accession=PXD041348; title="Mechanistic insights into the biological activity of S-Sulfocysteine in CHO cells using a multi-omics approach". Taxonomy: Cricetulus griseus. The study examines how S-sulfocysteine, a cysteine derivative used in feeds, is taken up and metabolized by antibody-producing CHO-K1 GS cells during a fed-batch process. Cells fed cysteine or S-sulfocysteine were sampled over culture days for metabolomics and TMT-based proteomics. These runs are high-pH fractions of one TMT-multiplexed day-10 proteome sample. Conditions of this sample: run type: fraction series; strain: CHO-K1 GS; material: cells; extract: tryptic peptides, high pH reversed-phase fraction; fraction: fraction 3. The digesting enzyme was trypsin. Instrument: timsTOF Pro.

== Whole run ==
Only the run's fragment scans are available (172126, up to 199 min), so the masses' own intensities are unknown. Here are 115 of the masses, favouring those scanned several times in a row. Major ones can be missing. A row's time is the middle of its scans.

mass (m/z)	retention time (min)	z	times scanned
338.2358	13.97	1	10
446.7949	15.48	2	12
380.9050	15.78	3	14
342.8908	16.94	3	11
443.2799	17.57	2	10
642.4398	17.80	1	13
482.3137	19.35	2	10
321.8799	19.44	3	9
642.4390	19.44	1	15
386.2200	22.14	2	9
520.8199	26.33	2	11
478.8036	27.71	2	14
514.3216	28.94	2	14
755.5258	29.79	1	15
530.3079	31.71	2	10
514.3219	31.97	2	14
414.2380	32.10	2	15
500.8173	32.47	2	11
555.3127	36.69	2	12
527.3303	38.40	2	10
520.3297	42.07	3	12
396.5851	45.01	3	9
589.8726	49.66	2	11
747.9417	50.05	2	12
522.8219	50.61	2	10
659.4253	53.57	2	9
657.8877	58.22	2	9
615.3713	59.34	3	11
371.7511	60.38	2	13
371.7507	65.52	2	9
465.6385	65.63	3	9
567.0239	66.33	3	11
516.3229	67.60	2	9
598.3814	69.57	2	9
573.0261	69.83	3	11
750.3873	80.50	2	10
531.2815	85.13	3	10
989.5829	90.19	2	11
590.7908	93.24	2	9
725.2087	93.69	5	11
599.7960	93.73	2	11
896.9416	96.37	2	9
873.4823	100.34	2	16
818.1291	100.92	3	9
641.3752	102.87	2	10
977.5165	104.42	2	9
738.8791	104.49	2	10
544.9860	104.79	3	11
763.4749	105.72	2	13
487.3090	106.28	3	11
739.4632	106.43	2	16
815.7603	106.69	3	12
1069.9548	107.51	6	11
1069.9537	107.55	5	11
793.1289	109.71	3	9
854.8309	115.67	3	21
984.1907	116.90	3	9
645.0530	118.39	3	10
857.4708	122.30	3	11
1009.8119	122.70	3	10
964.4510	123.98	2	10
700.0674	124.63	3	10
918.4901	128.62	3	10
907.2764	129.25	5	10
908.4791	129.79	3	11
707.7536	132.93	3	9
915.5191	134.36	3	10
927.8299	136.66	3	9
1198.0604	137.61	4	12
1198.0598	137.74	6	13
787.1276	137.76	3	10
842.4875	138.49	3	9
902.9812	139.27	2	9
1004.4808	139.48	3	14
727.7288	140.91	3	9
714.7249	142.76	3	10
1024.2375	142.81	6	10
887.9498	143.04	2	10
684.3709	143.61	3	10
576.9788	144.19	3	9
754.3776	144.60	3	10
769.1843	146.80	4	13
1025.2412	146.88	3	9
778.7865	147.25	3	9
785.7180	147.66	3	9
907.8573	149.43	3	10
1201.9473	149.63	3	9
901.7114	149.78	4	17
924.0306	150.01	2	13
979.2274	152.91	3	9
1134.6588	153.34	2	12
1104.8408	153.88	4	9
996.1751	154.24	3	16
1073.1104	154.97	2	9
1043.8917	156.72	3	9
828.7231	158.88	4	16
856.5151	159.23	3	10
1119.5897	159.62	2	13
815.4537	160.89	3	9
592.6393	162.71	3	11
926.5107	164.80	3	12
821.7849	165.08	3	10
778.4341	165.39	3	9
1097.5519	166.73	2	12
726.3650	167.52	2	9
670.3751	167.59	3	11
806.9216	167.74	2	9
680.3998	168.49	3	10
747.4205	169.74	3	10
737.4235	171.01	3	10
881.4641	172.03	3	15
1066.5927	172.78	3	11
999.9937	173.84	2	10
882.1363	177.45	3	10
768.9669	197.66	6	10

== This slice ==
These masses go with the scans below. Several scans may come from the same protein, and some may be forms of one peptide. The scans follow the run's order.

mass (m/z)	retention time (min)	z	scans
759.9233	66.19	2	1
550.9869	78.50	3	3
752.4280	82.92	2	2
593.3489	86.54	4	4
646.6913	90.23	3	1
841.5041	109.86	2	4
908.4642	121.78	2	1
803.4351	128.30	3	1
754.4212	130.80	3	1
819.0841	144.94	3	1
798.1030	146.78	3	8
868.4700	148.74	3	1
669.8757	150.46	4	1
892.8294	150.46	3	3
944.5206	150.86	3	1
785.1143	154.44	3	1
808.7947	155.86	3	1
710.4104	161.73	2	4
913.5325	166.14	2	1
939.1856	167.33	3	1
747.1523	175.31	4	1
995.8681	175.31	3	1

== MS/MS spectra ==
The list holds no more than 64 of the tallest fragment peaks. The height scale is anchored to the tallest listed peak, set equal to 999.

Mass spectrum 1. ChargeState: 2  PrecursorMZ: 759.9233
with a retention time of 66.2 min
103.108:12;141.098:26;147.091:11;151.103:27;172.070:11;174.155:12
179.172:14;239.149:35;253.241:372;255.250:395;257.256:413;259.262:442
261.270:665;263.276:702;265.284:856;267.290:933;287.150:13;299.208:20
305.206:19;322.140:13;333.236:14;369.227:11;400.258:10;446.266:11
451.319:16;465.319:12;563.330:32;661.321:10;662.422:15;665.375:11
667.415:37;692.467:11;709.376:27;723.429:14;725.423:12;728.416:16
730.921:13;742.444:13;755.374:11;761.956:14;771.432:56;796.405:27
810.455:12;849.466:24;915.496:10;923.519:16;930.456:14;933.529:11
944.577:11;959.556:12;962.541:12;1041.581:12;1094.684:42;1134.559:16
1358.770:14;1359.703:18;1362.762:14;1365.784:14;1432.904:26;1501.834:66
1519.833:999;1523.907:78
Assigned peaks: 451.319 [y(1) +K[TMTpro]]; 723.429 [y(5)]; 810.455 [y(6) +S]; 709.376 [b(4)]; 796.405 [b(5) +S]
Assignment: [TMTpro]-EGAFSGSGAK[TMTpro], long shot

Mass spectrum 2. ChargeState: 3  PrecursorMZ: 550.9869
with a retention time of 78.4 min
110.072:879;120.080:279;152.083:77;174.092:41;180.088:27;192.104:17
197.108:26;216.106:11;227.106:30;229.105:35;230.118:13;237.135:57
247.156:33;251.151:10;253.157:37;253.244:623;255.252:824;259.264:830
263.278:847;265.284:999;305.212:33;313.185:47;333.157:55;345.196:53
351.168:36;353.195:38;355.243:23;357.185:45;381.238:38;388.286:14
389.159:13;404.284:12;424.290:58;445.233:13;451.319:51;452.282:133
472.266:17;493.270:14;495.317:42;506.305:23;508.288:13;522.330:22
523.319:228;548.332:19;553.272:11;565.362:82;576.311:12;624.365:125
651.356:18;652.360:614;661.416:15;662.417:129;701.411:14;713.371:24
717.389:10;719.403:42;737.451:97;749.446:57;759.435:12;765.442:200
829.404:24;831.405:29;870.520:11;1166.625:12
Assigned peaks: 451.319 [y(1) +K[TMTpro]]; 565.362 [y(2) +N]; 662.417 [y(3) +P]; 749.446 [y(4) +S]; 452.282 [b(1) +[TMTpro]-F]; 523.319 [b(2) +A]; 652.360 [b(3) +E]; 765.442 [b(4) +L]; 548.332 [y(2)-NH3]; 424.290 [a(1)]; 624.365 [a(3)]; 737.451 [a(4)]; 110.072 [imm(H)]; 120.080 [imm(F)]; 305.212 [whole tag]
Assignment: [TMTpro]-FAELHSPNK[TMTpro], near certain

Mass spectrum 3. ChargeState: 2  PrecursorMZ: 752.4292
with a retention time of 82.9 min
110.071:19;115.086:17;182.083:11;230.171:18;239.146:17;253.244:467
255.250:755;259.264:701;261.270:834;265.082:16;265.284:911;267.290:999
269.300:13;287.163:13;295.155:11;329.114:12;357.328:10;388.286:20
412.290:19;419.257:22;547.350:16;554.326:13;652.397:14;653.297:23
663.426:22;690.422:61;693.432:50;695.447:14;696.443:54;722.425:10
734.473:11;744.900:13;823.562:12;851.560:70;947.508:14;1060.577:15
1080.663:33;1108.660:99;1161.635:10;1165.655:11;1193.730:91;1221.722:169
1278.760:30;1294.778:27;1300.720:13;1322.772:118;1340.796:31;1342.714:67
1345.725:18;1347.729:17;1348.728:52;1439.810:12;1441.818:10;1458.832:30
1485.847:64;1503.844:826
Assigned peaks: 182.083 [y(1) +Y]; 653.297 [y(5)]; 419.257 [b(1) +[TMTpro]-N]; 851.560 [b(2) +K[TMTpro]]; 1108.660 [b(4) +PC[Carbamidomethyl]]; 1221.722 [b(5) +I]; 1322.772 [b(6) +T]; 823.562 [a(2)]; 1193.730 [a(5)]; 1294.778 [a(6)]; 1503.844 [parent]
Assignment: [TMTpro]-NK[TMTpro]PC[Carbamidomethyl]ITY, toss-up

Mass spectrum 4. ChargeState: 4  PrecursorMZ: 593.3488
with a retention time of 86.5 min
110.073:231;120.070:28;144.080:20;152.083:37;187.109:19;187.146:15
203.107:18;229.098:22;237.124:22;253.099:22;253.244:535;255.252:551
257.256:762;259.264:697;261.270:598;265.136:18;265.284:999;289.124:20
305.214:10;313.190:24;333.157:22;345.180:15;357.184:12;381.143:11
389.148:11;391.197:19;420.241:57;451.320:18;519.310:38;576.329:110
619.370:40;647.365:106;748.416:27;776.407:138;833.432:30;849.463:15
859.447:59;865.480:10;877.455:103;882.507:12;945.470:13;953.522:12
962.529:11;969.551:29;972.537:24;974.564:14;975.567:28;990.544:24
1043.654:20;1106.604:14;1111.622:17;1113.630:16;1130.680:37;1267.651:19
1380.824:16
Assigned peaks: 451.320 [y(1) +K[TMTpro]]; 1043.654 [y(3) +C[Carbamidomethyl]K[TMTpro]]; 1130.680 [y(4) +S]; 1380.824 [y(6) +LH]; 420.241 [b(1) +[TMTpro]-D]; 519.310 [b(2) +V]; 576.329 [b(3) +G]; 647.365 [b(4) +A]; 776.407 [b(5) +E]; 877.455 [b(6) +T]; 990.544 [b(7) +L]; 859.447 [b(6)-H2O]; 972.537 [b(7)-H2O]; 619.370 [a(4)]; 748.416 [a(5)]; 849.463 [a(6)]; 110.073 [imm(H)]; 305.214 [whole tag]
Assignment: [TMTpro]-DVGAETLLHSC[Carbamidomethyl]K[TMTpro]K[TMTpro], near certain

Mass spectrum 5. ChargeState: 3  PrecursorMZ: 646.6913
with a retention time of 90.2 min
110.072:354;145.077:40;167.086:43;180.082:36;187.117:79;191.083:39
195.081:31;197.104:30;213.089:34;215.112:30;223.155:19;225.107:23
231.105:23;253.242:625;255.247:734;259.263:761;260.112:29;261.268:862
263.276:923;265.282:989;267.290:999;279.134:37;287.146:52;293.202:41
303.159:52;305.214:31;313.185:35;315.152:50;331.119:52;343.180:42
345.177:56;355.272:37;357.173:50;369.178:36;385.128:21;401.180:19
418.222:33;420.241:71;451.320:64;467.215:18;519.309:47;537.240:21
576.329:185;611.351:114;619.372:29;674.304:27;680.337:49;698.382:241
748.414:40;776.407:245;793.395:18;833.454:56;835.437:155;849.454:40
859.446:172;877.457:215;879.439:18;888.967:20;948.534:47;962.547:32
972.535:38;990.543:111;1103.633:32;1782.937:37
Relative to scan 4, this peptide measures about 432.31 Da lighter. Recurring here: that scan's b(1), b(2), b(3), b(5), b(6), b(7) and y(1). Moved by the same mass: scan 4's y(3) to 611.351 (y(2) here), y(4) to 698.382 (y(3) here).
Assigned peaks: 451.320 [y(1) +K[TMTpro]]; 611.351 [y(2) +C[Carbamidomethyl]]; 698.382 [y(3) +S]; 835.437 [y(4) +H]; 418.222 [y(4)²⁺]; 948.534 [y(5) +L]; 420.241 [b(1) +[TMTpro]-D]; 519.309 [b(2) +V]; 576.329 [b(3) +G]; 776.407 [b(5) +AE]; 877.457 [b(6) +T]; 990.543 [b(7) +L]; 1103.633 [b(8) +L]; 859.446 [b(6)-H2O]; 972.535 [b(7)-H2O]; 748.414 [a(5)]; 962.547 [a(7)]; 385.128 [int(HSC[Carbamidomethyl])]; 110.072 [imm(H)]; 305.214 [whole tag]
Assignment: [TMTpro]-DVGAETLLHSC[Carbamidomethyl]K[TMTpro], near certain

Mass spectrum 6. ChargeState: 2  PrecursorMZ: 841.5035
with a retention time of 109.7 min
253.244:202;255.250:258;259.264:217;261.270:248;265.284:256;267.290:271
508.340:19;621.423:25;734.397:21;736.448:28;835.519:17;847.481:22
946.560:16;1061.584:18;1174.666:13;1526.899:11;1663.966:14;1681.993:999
Assigned peaks: 508.340 [y(2) +GK[TMTpro]]; 621.423 [y(3) +I]; 736.448 [y(4) +D]; 835.519 [y(5) +V]; 734.397 [b(5)]; 847.481 [b(6) +L]; 946.560 [b(7) +V]; 1061.584 [b(8) +D]; 1174.666 [b(9) +I]; 1681.993 [parent]
Assignment: [TMTpro]-GGSVELVDIGK[TMTpro], very likely

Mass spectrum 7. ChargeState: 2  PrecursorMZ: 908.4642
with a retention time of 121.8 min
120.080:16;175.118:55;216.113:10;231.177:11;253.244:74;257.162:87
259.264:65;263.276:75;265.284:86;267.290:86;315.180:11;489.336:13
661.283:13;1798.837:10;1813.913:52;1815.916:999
Assigned peaks: 175.118 [y(1) +R]; 661.283 [y(5)]; 489.336 [b(2) +[TMTpro]-AI]; 1815.916 [parent]; 120.080 [imm(F)]
Assignment: [TMTpro]-AIFQYIDENQDR, very likely

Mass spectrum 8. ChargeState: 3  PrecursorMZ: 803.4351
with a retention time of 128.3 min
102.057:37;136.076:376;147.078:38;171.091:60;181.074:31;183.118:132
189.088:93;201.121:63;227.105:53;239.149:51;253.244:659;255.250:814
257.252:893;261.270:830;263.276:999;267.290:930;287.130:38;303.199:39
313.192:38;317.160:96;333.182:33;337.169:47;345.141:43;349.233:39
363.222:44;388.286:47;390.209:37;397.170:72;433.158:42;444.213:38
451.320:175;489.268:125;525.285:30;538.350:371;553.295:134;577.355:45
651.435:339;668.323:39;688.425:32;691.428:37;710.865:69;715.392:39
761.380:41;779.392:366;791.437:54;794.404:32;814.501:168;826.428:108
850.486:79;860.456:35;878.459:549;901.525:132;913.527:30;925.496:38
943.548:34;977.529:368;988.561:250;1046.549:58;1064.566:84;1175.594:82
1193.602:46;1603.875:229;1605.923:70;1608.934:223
Assigned peaks: 451.320 [y(1) +K[TMTpro]]; 538.350 [y(2) +S]; 651.435 [y(3) +L]; 814.501 [y(4) +Y]; 901.525 [y(5) +S]; 988.561 [y(6) +S]; 553.295 [b(2) +[TMTpro]-M[Oxidation]T]; 779.392 [b(4) +PE]; 878.459 [b(5) +V]; 977.529 [b(6) +V]; 1064.566 [b(7) +S]; 1193.602 [b(8) +E]; 715.392 [b(4)-CH4SO]; 761.380 [b(4)-H2O]; 860.456 [b(5)-H2O]; 913.527 [b(6)-CH4SO]; 1046.549 [b(7)-H2O]; 1175.594 [b(8)-H2O]; 345.141 [int(SEQ)]; 136.076 [imm(Y)]
Assignment: [TMTpro]-M[Oxidation]TPEVVSEQVSSYLSK[TMTpro], near certain

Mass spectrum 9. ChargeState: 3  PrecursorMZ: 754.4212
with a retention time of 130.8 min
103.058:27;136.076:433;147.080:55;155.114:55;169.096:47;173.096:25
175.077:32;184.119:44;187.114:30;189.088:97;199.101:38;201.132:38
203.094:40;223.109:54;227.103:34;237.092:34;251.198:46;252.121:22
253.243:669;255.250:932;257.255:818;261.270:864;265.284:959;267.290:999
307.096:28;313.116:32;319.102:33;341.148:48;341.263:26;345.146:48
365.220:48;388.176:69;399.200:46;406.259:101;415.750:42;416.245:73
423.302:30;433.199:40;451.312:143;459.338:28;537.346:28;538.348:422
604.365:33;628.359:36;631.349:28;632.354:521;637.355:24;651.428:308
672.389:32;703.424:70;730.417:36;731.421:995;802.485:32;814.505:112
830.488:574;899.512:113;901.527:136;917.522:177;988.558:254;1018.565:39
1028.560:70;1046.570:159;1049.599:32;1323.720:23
Compared with scan 8, the neutral mass is about 147.04 Da lighter. Shared peaks include that scan's y(1), y(2), y(3), y(5) and y(6). Moved by the same mass: that scan's b(2) to 406.259 (b(1) here), b(4) to 632.354 (b(3) here), b(5) to 731.421 (b(4) here), b(6) to 830.488 (b(5) here), b(7) to 917.522 (b(6) here).
Assigned peaks: 451.312 [y(1) +K[TMTpro]]; 538.348 [y(2) +S]; 651.428 [y(3) +L]; 901.527 [y(5) +SY]; 988.558 [y(6) +S]; 406.259 [b(1) +[TMTpro]-T]; 632.354 [b(3) +PE]; 731.421 [b(4) +V]; 830.488 [b(5) +V]; 917.522 [b(6) +S]; 1046.570 [b(7) +E]; 899.512 [b(6)-H2O]; 1028.560 [b(7)-H2O]; 604.365 [a(3)]; 703.424 [a(4)]; 1018.565 [a(7)]; 136.076 [imm(Y)]
Assignment: [TMTpro]-TPEVVSEQVSSYLSK[TMTpro], near certain

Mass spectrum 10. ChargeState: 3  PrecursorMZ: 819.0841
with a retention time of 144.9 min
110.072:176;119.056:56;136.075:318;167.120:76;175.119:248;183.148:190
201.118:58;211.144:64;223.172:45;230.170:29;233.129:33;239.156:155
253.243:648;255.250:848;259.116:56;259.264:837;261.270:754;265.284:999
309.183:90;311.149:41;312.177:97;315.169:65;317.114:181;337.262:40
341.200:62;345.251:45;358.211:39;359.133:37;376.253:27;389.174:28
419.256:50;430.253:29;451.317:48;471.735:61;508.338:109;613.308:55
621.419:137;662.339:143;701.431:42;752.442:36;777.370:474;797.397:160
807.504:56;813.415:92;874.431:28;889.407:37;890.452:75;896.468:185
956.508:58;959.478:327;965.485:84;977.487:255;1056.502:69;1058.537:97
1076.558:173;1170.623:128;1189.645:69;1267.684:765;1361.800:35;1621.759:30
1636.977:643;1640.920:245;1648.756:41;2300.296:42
Assigned peaks: 451.317 [y(1) +K[TMTpro]]; 508.338 [y(2) +G]; 621.419 [y(3) +L]; 807.504 [y(4) +W]; 797.397 [b(4)]; 896.468 [b(5) +V]; 1056.502 [b(6) +C[Carbamidomethyl]]; 1648.756 [b(11)]; 813.415 [parent-NH3³⁺]; 136.075 [imm(Y)]
Assignment: [TMTpro]-DVDYVC[Carbamidomethyl]ISDNYWLGK[TMTpro], very likely
Probably mixed in: [TMTpro]-NNEDISVIPPLFTVSVDHR (3+, m/z 819.44): 175.119 [y(1)]; 312.177 [y(2)]; 613.308 [y(5)]; 662.339 [b(3)]; 777.370 [b(4)]; 890.452 [b(5)]; 977.487 [b(6)]; 1076.558 [b(7)]; 1170.623 [y(10)]; 1267.684 [y(11)]

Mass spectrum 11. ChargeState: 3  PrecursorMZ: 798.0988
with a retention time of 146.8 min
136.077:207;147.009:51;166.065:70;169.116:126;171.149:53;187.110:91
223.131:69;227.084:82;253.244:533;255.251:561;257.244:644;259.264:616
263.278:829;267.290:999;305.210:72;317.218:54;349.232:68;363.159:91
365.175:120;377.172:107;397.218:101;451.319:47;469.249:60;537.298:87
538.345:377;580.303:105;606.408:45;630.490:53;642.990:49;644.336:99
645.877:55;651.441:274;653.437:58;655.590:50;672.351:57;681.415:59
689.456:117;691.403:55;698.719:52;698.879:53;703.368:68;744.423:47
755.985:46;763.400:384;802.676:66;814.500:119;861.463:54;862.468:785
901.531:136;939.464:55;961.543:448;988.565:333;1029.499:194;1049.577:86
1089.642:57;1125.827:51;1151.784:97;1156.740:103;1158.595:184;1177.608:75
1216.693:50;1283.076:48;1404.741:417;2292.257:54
Relative to scan 8, the neutral mass is about 16.01 Da lighter. The peaks in common include scan 8's y(1), y(2), y(3), y(4), y(5) and y(6). Moved by the same mass: scan 8's b(2) to 537.298, b(4) to 763.400, b(5) to 862.468, b(8) to 1177.608.
Assigned peaks: 451.319 [y(1) +K[TMTpro]]; 538.345 [y(2) +S]; 651.441 [y(3) +L]; 814.500 [y(4) +Y]; 901.531 [y(5) +S]; 988.565 [y(6) +S]; 537.298 [b(2) +[TMTpro]-MT]; 763.400 [b(4) +PE]; 862.468 [b(5) +V]; 961.543 [b(6) +V]; 1177.608 [b(8) +SE]; 1404.741 [b(10) +QV]; 317.218 [y(3)-H2O²⁺]; 136.077 [imm(Y)]
Assignment: [TMTpro]-MTPEVVSEQVSSYLSK[TMTpro], near certain

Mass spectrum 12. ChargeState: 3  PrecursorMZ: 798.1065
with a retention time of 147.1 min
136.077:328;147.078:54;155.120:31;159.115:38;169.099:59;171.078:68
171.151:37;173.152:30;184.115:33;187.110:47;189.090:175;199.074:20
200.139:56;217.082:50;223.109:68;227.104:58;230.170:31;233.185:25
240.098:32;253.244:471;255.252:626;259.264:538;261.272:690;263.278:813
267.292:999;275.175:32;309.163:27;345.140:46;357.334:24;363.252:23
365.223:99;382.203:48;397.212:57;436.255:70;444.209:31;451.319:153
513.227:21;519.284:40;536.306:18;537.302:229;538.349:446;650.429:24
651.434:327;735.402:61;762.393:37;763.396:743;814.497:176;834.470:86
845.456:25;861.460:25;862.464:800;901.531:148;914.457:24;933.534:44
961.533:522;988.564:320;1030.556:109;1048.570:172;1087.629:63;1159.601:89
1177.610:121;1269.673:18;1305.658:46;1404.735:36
The same precursor as scan 11 and at about the same time. Shared peaks include that scan's b(8), b(10), y(1), y(2), y(3), y(4), y(5) and y(6).
Assigned peaks: 451.319 [y(1) +K[TMTpro]]; 538.349 [y(2) +S]; 651.434 [y(3) +L]; 814.497 [y(4) +Y]; 901.531 [y(5) +S]; 988.564 [y(6) +S]; 1087.629 [y(7) +V]; 436.255 [b(1) +[TMTpro]-M]; 537.302 [b(2) +T]; 763.396 [b(4) +PE]; 862.464 [b(5) +V]; 961.533 [b(6) +V]; 1048.570 [b(7) +S]; 1177.610 [b(8) +E]; 1305.658 [b(9) +Q]; 1404.735 [b(10) +V]; 1030.556 [b(7)-H2O]; 1159.601 [b(8)-H2O]; 735.402 [a(4)]; 834.470 [a(5)]; 933.534 [a(6)]; 217.082 [int(SE)]; 227.104 [int(PE)]; 345.140 [int(SEQ)]; 444.209 [int(VSEQ)]; 136.077 [imm(Y)]
Assignment: [TMTpro]-MTPEVVSEQVSSYLSK[TMTpro], near certain

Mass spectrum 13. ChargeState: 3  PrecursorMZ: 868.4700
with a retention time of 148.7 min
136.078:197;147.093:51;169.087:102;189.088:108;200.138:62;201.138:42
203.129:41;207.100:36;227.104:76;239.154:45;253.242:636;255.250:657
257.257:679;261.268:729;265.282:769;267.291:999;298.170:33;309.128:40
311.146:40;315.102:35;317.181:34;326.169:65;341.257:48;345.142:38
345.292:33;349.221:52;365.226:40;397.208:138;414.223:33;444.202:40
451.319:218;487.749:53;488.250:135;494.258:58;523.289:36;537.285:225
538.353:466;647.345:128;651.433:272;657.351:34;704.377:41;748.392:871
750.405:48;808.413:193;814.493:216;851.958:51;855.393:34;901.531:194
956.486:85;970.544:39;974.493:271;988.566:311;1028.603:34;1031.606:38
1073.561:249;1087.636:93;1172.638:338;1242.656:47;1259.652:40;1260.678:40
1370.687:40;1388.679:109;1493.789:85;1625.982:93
Against scan 12, the neutral mass is about 211.09 Da heavier. Shared peaks include that scan's y(1), y(2), y(3), y(4), y(5), y(6) and y(7). Shifted by that mass: scan 12's b(1) to 647.345 (b(3) here), b(2) to 748.392 (b(4) here), b(4) to 974.493 (b(6) here), b(5) to 1073.561 (b(7) here), b(6) to 1172.638 (b(8) here).
Assigned peaks: 451.319 [y(1) +K[TMTpro]]; 538.353 [y(2) +S]; 651.433 [y(3) +L]; 814.493 [y(4) +Y]; 901.531 [y(5) +S]; 988.566 [y(6) +S]; 1087.636 [y(7) +V]; 647.345 [b(3) +[TMTpro]-PNM]; 748.392 [b(4) +T]; 974.493 [b(6) +PE]; 1073.561 [b(7) +V]; 1172.638 [b(8) +V]; 1259.652 [b(9) +S]; 1388.679 [b(10) +E]; 970.544 [y(6)-H2O]; 956.486 [b(6)-H2O]; 1242.656 [b(9)-NH3]; 1370.687 [b(10)-H2O]; 326.169 [int(PEV)]; 345.142 [int(SEQ)]; 136.078 [imm(Y)]
Assignment: [TMTpro]-PNMTPEVVSEQVSSYLSK[TMTpro], near certain

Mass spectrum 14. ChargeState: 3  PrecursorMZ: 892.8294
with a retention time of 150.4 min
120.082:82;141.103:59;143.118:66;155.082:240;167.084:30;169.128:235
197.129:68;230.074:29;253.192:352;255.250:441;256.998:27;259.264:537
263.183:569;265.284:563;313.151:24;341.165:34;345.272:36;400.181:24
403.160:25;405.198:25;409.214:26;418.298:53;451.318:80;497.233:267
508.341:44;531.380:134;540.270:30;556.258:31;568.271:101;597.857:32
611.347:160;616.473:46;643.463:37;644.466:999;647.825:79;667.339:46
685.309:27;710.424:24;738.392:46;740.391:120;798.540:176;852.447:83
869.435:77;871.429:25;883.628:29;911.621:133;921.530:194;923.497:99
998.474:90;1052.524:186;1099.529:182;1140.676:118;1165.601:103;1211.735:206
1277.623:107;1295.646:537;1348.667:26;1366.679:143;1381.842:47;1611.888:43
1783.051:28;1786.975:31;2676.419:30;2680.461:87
Assigned peaks: 451.318 [y(1) +K[TMTpro]]; 611.347 [y(2) +C[Carbamidomethyl]]; 740.391 [y(3) +E]; 869.435 [y(4) +E]; 998.474 [y(5) +E]; 1099.529 [y(6) +T]; 1295.646 [y(8) +PV]; 1366.679 [y(9) +A]; 418.298 [b(1) +[TMTpro]-I]; 531.380 [b(2) +L]; 644.466 [b(3) +I]; 798.540 [b(5) +PG]; 911.621 [b(6) +I]; 1140.676 [b(8) +ND]; 1211.735 [b(9) +A]; 1381.842 [b(11) +VA]; 1277.623 [y(8)-H2O]; 1348.667 [y(9)-H2O]; 616.473 [a(3)]; 883.628 [a(6)]; 400.181 [int(GIND)]; 497.233 [int(PGIND)]; 556.258 [int(PVTEE)]; 568.271 [int(PGINDA)]
Assignment: [TMTpro]-ILIPGINDAVAPVTEEEC[Carbamidomethyl]K[TMTpro], near certain
Probably mixed in: [TMTpro]-VTTMDAELEFAIQPNTTGK[TMTpro] (3+, m/z 892.15): 508.341 [y(2)]; 852.447 [b(5)]; 921.530 [y(6)]; 1052.524 [b(7)]; 1165.601 [b(8)]

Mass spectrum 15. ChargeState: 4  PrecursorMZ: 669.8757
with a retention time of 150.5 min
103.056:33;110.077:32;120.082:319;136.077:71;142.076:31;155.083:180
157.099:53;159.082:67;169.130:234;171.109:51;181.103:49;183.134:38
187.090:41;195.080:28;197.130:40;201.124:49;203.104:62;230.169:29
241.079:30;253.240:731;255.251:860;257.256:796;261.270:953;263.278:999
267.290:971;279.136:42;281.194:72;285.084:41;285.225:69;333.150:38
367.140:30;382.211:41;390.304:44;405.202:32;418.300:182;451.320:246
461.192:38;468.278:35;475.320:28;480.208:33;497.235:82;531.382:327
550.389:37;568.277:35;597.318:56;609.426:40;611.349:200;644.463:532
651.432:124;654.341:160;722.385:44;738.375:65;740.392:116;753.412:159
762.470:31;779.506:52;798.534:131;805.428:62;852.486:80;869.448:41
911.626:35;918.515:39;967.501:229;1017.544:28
Same neutral mass as scan 14, in a different charge state and at about the same time. Recurring here: scan 14's b(1), b(2), b(3), b(5), b(6), y(1), y(2) and y(3).
Assigned peaks: 451.320 [y(1) +K[TMTpro]]; 611.349 [y(2) +C[Carbamidomethyl]]; 740.392 [y(3) +E]; 418.300 [b(1) +[TMTpro]-I]; 531.382 [b(2) +L]; 644.463 [b(3) +I]; 798.534 [b(5) +PG]; 911.626 [b(6) +I]; 722.385 [y(3)-H2O]; 390.304 [a(1)]
Assignment: [TMTpro]-ILIPGINDAVAPVTEEEC[Carbamidomethyl]K[TMTpro], near certain

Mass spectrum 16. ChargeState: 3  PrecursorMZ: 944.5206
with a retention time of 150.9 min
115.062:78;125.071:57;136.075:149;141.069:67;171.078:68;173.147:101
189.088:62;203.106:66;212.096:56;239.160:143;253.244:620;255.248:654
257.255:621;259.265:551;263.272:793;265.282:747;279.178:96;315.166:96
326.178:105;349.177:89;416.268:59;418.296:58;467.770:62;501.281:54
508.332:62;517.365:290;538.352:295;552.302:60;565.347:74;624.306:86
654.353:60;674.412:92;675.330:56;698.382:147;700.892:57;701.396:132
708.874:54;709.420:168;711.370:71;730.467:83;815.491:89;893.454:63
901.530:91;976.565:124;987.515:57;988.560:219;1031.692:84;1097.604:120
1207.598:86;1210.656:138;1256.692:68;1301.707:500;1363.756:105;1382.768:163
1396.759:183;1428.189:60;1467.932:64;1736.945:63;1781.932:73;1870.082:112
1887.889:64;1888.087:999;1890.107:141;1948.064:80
Relative to scan 8, this peptide measures about 423.26 Da heavier. Recurring here: that scan's y(2), y(5) and y(6). Shifted by that mass: that scan's b(5) to 1301.707 (b(9) here).
Assigned peaks: 538.352 [y(2) +SK[TMTpro]]; 901.530 [y(5) +SYL]; 988.560 [y(6) +S]; 418.296 [b(1) +[TMTpro]-L]; 517.365 [b(2) +V]; 1301.707 [b(9)]; 1382.768 [b(10)-H2O]; 136.075 [imm(Y)]
Assignment: [TMTpro]-LVPNM[Oxidation]TPEVVSEQVSSYLSK[TMTpro], very likely

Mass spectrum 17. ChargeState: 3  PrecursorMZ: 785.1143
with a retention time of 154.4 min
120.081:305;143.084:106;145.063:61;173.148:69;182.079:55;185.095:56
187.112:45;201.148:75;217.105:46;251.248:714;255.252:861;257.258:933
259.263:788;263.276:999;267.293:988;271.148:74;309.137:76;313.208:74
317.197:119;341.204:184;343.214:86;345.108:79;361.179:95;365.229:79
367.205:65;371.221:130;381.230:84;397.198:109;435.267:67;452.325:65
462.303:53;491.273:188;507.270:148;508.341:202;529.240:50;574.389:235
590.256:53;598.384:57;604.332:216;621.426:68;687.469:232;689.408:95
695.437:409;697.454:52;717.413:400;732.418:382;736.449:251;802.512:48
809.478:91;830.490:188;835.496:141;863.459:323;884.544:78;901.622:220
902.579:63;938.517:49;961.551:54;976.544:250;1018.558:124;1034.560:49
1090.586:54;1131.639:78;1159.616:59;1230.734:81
Compared with scan 6, this peptide measures about 671.33 Da heavier. Recurring here: that scan's y(2), y(3) and y(4).
Assigned peaks: 508.341 [y(2) +GK[TMTpro]]; 621.426 [y(3) +I]; 736.449 [y(4) +D]; 491.273 [b(2) +[TMTpro]-AD]; 732.418 [b(4) +IQ]; 863.459 [b(5) +M]; 976.544 [b(6) +L]; 1090.586 [b(8) +GG]; 1159.616 [b(9)-H2O]
Assignment: [TMTpro]-ADIQMLGGSVELVDIGK[TMTpro], very likely

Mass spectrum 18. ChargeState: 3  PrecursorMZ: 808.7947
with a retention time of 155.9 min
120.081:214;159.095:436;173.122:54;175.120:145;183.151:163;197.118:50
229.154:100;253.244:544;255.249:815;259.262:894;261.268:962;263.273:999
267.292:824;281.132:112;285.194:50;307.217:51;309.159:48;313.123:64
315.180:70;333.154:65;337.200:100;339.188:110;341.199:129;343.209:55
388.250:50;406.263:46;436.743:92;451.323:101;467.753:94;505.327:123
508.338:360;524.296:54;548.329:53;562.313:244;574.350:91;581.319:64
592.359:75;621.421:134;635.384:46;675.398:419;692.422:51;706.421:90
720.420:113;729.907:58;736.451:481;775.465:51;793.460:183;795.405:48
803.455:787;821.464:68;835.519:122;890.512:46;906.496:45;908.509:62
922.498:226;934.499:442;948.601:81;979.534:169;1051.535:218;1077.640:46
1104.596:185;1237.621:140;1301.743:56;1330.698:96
Compared with scan 17, this peptide measures about 71.04 Da heavier. The peaks in common include scan 17's y(2), y(3) and y(4). Moved by the same mass: that scan's b(2) to 562.313 (b(3) here), b(4) to 803.455 (b(5) here), b(5) to 934.499 (b(6) here).
Assigned peaks: 451.323 [y(1) +K[TMTpro]]; 508.338 [y(2) +G]; 621.421 [y(3) +I]; 736.451 [y(4) +D]; 835.519 [y(5) +V]; 948.601 [y(6) +L]; 1077.640 [y(7) +E]; 562.313 [b(3) +[TMTpro]-AAD]; 675.398 [b(4) +I]; 803.455 [b(5) +Q]; 934.499 [b(6) +M]; 1104.596 [b(8) +LG]; 1330.698 [b(11)-NH3]; 775.465 [a(5)]; 906.496 [a(6)]
Assignment: [TMTpro]-AADIQMLGGSVELVDIGK[TMTpro], near certain

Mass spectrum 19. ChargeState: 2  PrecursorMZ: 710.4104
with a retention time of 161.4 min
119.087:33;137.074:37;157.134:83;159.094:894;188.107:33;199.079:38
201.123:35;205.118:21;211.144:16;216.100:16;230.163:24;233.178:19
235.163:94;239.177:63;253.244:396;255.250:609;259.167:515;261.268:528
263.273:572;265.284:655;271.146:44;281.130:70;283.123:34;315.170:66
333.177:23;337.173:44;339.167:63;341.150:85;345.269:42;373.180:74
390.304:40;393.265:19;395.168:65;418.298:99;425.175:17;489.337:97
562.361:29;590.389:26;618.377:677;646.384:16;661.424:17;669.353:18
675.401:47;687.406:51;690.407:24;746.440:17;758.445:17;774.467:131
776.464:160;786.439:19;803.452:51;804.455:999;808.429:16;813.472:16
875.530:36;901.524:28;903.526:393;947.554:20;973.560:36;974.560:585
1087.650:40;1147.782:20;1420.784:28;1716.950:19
Assigned peaks: 205.118 [y(2) +SV]; 333.177 [y(3) +Q]; 418.298 [b(1) +[TMTpro]-L]; 489.337 [b(2) +A]; 618.377 [b(3) +E]; 804.455 [b(4) +W]; 903.526 [b(5) +V]; 974.560 [b(6) +A]; 1087.650 [b(7) +I]; 315.170 [y(3)-H2O]; 786.439 [b(4)-H2O]; 390.304 [a(1)]; 590.389 [a(3)]; 776.464 [a(4)]; 875.530 [a(5)]; 159.094 [imm(W)]
Assignment: [TMTpro]-LAEWVAIQSV, near certain

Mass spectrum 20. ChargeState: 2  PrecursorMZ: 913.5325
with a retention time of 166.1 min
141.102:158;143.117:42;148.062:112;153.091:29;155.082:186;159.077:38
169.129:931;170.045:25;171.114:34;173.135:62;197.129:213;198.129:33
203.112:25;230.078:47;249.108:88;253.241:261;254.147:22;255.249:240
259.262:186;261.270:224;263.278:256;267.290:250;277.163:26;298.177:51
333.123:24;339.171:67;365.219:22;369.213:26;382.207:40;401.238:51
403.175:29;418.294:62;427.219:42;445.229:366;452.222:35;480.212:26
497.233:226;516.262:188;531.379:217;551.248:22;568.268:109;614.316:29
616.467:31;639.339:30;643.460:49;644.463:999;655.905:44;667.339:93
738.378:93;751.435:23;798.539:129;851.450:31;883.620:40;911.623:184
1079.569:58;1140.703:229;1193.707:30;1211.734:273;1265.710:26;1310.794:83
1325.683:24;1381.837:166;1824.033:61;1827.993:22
Relative to scan 14, the neutral mass is about 850.42 Da lighter. Shared peaks include scan 14's b(1), b(2), b(3), b(5), b(6), b(9) and b(11). Shifted by that mass: that scan's y(5) to 148.062 (y(1) here), y(6) to 249.108 (y(2) here), y(8) to 445.229 (y(4) here), y(9) to 516.262 (y(5) here).
Assigned peaks: 148.062 [y(1) +E]; 249.108 [y(2) +T]; 445.229 [y(4) +PV]; 516.262 [y(5) +A]; 418.294 [b(1) +[TMTpro]-I]; 531.379 [b(2) +L]; 644.463 [b(3) +I]; 798.539 [b(5) +PG]; 911.623 [b(6) +I]; 1140.703 [b(8) +ND]; 1211.734 [b(9) +A]; 1310.794 [b(10) +V]; 1381.837 [b(11) +A]; 427.219 [y(4)-H2O]; 1193.707 [b(9)-H2O]; 616.467 [a(3)]; 143.117 [int(GI-CO)]; 155.082 [int(PG)]; 171.114 [int(GI)]; 197.129 [int(PV)]; 230.078 [int(ND)]; 298.177 [int(PVT)]; 369.213 [int(APVT)]; 382.207 [int(PGIN)]; 497.233 [int(PGIND)]; 568.268 [int(PGINDA)]
Assignment: [TMTpro]-ILIPGINDAVAPVTE, near certain

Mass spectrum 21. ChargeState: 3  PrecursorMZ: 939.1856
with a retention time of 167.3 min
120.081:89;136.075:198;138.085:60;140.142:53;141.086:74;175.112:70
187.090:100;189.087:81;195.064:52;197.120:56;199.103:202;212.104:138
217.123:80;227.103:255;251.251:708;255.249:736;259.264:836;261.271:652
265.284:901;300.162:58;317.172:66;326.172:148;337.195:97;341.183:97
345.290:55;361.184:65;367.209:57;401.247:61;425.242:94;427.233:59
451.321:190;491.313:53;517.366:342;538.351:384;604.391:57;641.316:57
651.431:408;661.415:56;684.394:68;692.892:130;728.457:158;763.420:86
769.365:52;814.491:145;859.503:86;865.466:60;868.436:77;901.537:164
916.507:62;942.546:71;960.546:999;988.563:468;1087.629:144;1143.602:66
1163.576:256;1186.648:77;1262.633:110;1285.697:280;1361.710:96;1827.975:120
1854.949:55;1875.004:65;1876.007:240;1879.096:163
Against scan 16, this peptide measures about 16.00 Da lighter. Recurring here: that scan's b(2), y(2), y(5) and y(6). Moved by the same mass: scan 16's b(9) to 1285.697.
Assigned peaks: 451.321 [y(1) +K[TMTpro]]; 538.351 [y(2) +S]; 651.431 [y(3) +L]; 814.491 [y(4) +Y]; 901.537 [y(5) +S]; 988.563 [y(6) +S]; 1087.629 [y(7) +V]; 517.366 [b(2) +[TMTpro]-LV]; 728.457 [b(4) +PN]; 859.503 [b(5) +M]; 960.546 [b(6) +T]; 1186.648 [b(8) +PE]; 1285.697 [b(9) +V]; 1827.975 [b(14)]; 942.546 [b(6)-H2O]; 326.172 [int(PEV)]; 425.242 [int(PEVV)]; 641.316 [int(PEVVSE)]; 136.075 [imm(Y)]
Assignment: [TMTpro]-LVPNMTPEVVSEQVSSYLSK[TMTpro], near certain

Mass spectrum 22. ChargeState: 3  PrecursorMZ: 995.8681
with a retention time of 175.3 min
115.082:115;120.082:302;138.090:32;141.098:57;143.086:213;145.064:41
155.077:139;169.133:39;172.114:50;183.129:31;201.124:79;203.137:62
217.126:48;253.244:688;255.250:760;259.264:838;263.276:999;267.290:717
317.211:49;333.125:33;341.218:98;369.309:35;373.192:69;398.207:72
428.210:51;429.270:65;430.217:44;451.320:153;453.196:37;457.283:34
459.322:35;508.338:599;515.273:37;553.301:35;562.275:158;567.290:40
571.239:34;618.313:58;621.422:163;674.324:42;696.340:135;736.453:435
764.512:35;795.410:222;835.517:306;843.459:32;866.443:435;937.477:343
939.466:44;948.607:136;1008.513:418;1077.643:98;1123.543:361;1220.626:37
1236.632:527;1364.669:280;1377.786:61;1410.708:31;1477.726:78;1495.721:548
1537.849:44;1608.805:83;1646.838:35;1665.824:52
Against scan 18, the neutral mass is about 561.22 Da heavier. The peaks in common include that scan's y(1), y(2), y(3), y(4), y(5), y(6) and y(7). Shifted by that mass: that scan's b(3) to 1123.543 (b(8) here), b(4) to 1236.632 (b(9) here), b(5) to 1364.669 (b(10) here), b(6) to 1495.721 (b(11) here), b(8) to 1665.824 (b(13) here).
Assigned peaks: 451.320 [y(1) +K[TMTpro]]; 508.338 [y(2) +G]; 621.422 [y(3) +I]; 736.453 [y(4) +D]; 835.517 [y(5) +V]; 948.607 [y(6) +L]; 1077.643 [y(7) +E]; 1377.786 [y(11)]; 567.290 [b(2) +[TMTpro]-MM]; 696.340 [b(3) +E]; 795.410 [b(4) +V]; 866.443 [b(5) +A]; 937.477 [b(6) +A]; 1008.513 [b(7) +A]; 1123.543 [b(8) +D]; 1236.632 [b(9) +I]; 1364.669 [b(10) +Q]; 1495.721 [b(11) +M]; 1608.805 [b(12) +L]; 1665.824 [b(13) +G]; 1477.726 [b(11)-H2O]; 373.192 [int(IQM)]; 428.210 [int(ADIQ)]
Assignment: [TMTpro]-MMEVAAADIQMLGGSVELVDIGK[TMTpro], near certain

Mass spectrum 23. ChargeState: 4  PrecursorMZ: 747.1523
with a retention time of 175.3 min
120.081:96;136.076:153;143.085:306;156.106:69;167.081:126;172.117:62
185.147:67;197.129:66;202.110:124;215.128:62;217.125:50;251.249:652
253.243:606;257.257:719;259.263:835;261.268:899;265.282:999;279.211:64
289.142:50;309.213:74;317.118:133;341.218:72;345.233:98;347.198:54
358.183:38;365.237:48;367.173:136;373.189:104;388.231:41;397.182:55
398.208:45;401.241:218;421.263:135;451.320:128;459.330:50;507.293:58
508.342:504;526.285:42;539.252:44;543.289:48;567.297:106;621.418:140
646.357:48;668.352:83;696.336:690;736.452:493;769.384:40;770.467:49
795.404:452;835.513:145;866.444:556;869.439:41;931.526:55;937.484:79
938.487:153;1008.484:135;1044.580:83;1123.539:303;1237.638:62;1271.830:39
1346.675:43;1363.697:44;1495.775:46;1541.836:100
Same neutral mass as scan 22, in a different charge state and at about the same time. Shared peaks include scan 22's b(5), b(6), b(8), y(1), y(2), y(3), y(4) and y(5).
Assigned peaks: 451.320 [y(1) +K[TMTpro]]; 508.342 [y(2) +G]; 621.418 [y(3) +I]; 736.452 [y(4) +D]; 835.513 [y(5) +V]; 567.297 [b(2) +[TMTpro]-MM]; 696.336 [b(3) +E]; 795.404 [b(4) +V]; 866.444 [b(5) +A]; 937.484 [b(6) +A]; 1123.539 [b(8) +AD]; 1346.675 [b(10)-H2O]; 668.352 [a(3)]; 373.189 [int(IQM)]
Assignment: [TMTpro]-MMEVAAADIQMLGGSVELVDIGK[TMTpro], near certain

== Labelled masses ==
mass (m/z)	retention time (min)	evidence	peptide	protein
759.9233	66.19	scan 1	[TMTpro]-EGAFSGSGAK[TMTpro] (only a guess)	Cndp2, if the peptide is right
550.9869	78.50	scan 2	[TMTpro]-FAELHSPNK[TMTpro]	Cndp2
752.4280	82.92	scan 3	[TMTpro]-NK[TMTpro]PC[Carbamidomethyl]ITY (uncertain)	Cndp2, if the peptide is right
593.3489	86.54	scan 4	[TMTpro]-DVGAETLLHSC[Carbamidomethyl]K[TMTpro]K[TMTpro]	Cndp2
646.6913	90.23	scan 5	[TMTpro]-DVGAETLLHSC[Carbamidomethyl]K[TMTpro]	Cndp2
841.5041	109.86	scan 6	[TMTpro]-GGSVELVDIGK[TMTpro]	Cndp2
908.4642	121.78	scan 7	[TMTpro]-AIFQYIDENQDR	Cndp2
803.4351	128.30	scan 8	[TMTpro]-M[Oxidation]TPEVVSEQVSSYLSK[TMTpro]	Cndp2
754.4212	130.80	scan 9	[TMTpro]-TPEVVSEQVSSYLSK[TMTpro]	Cndp2
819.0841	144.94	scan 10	[TMTpro]-DVDYVC[Carbamidomethyl]ISDNYWLGK[TMTpro]	Cndp2
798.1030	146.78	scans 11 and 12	[TMTpro]-MTPEVVSEQVSSYLSK[TMTpro]	Cndp2
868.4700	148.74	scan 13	[TMTpro]-PNMTPEVVSEQVSSYLSK[TMTpro]	Cndp2
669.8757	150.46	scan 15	[TMTpro]-ILIPGINDAVAPVTEEEC[Carbamidomethyl]K[TMTpro]	Cndp2
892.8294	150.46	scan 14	[TMTpro]-ILIPGINDAVAPVTEEEC[Carbamidomethyl]K[TMTpro]	Cndp2
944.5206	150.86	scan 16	[TMTpro]-LVPNM[Oxidation]TPEVVSEQVSSYLSK[TMTpro]	Cndp2
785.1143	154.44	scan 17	[TMTpro]-ADIQMLGGSVELVDIGK[TMTpro]	Cndp2
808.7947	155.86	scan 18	[TMTpro]-AADIQMLGGSVELVDIGK[TMTpro]	Cndp2
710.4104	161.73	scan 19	[TMTpro]-LAEWVAIQSV	Cndp2
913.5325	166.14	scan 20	[TMTpro]-ILIPGINDAVAPVTE	Cndp2
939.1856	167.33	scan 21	[TMTpro]-LVPNMTPEVVSEQVSSYLSK[TMTpro]	Cndp2
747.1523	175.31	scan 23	[TMTpro]-MMEVAAADIQMLGGSVELVDIGK[TMTpro]	Cndp2
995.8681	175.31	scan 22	[TMTpro]-MMEVAAADIQMLGGSVELVDIGK[TMTpro]	Cndp2

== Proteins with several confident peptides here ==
- Scans 2, 4, 5, 6, 7, 8, 9, 10, 11, 12, 13, 14, 15, 16, 17, 18, 19, 20, 21, 22 and 23: 16 peptides of Cytosolic non-specific dipeptidase (Cndp2, G3I692). These scans cover residues 6-17, 22-31, 44-66, 187-201, 257-275, 290-302, 344-363 and 365-373 of its 475 residues. Scans 1 and 3 may belong here too.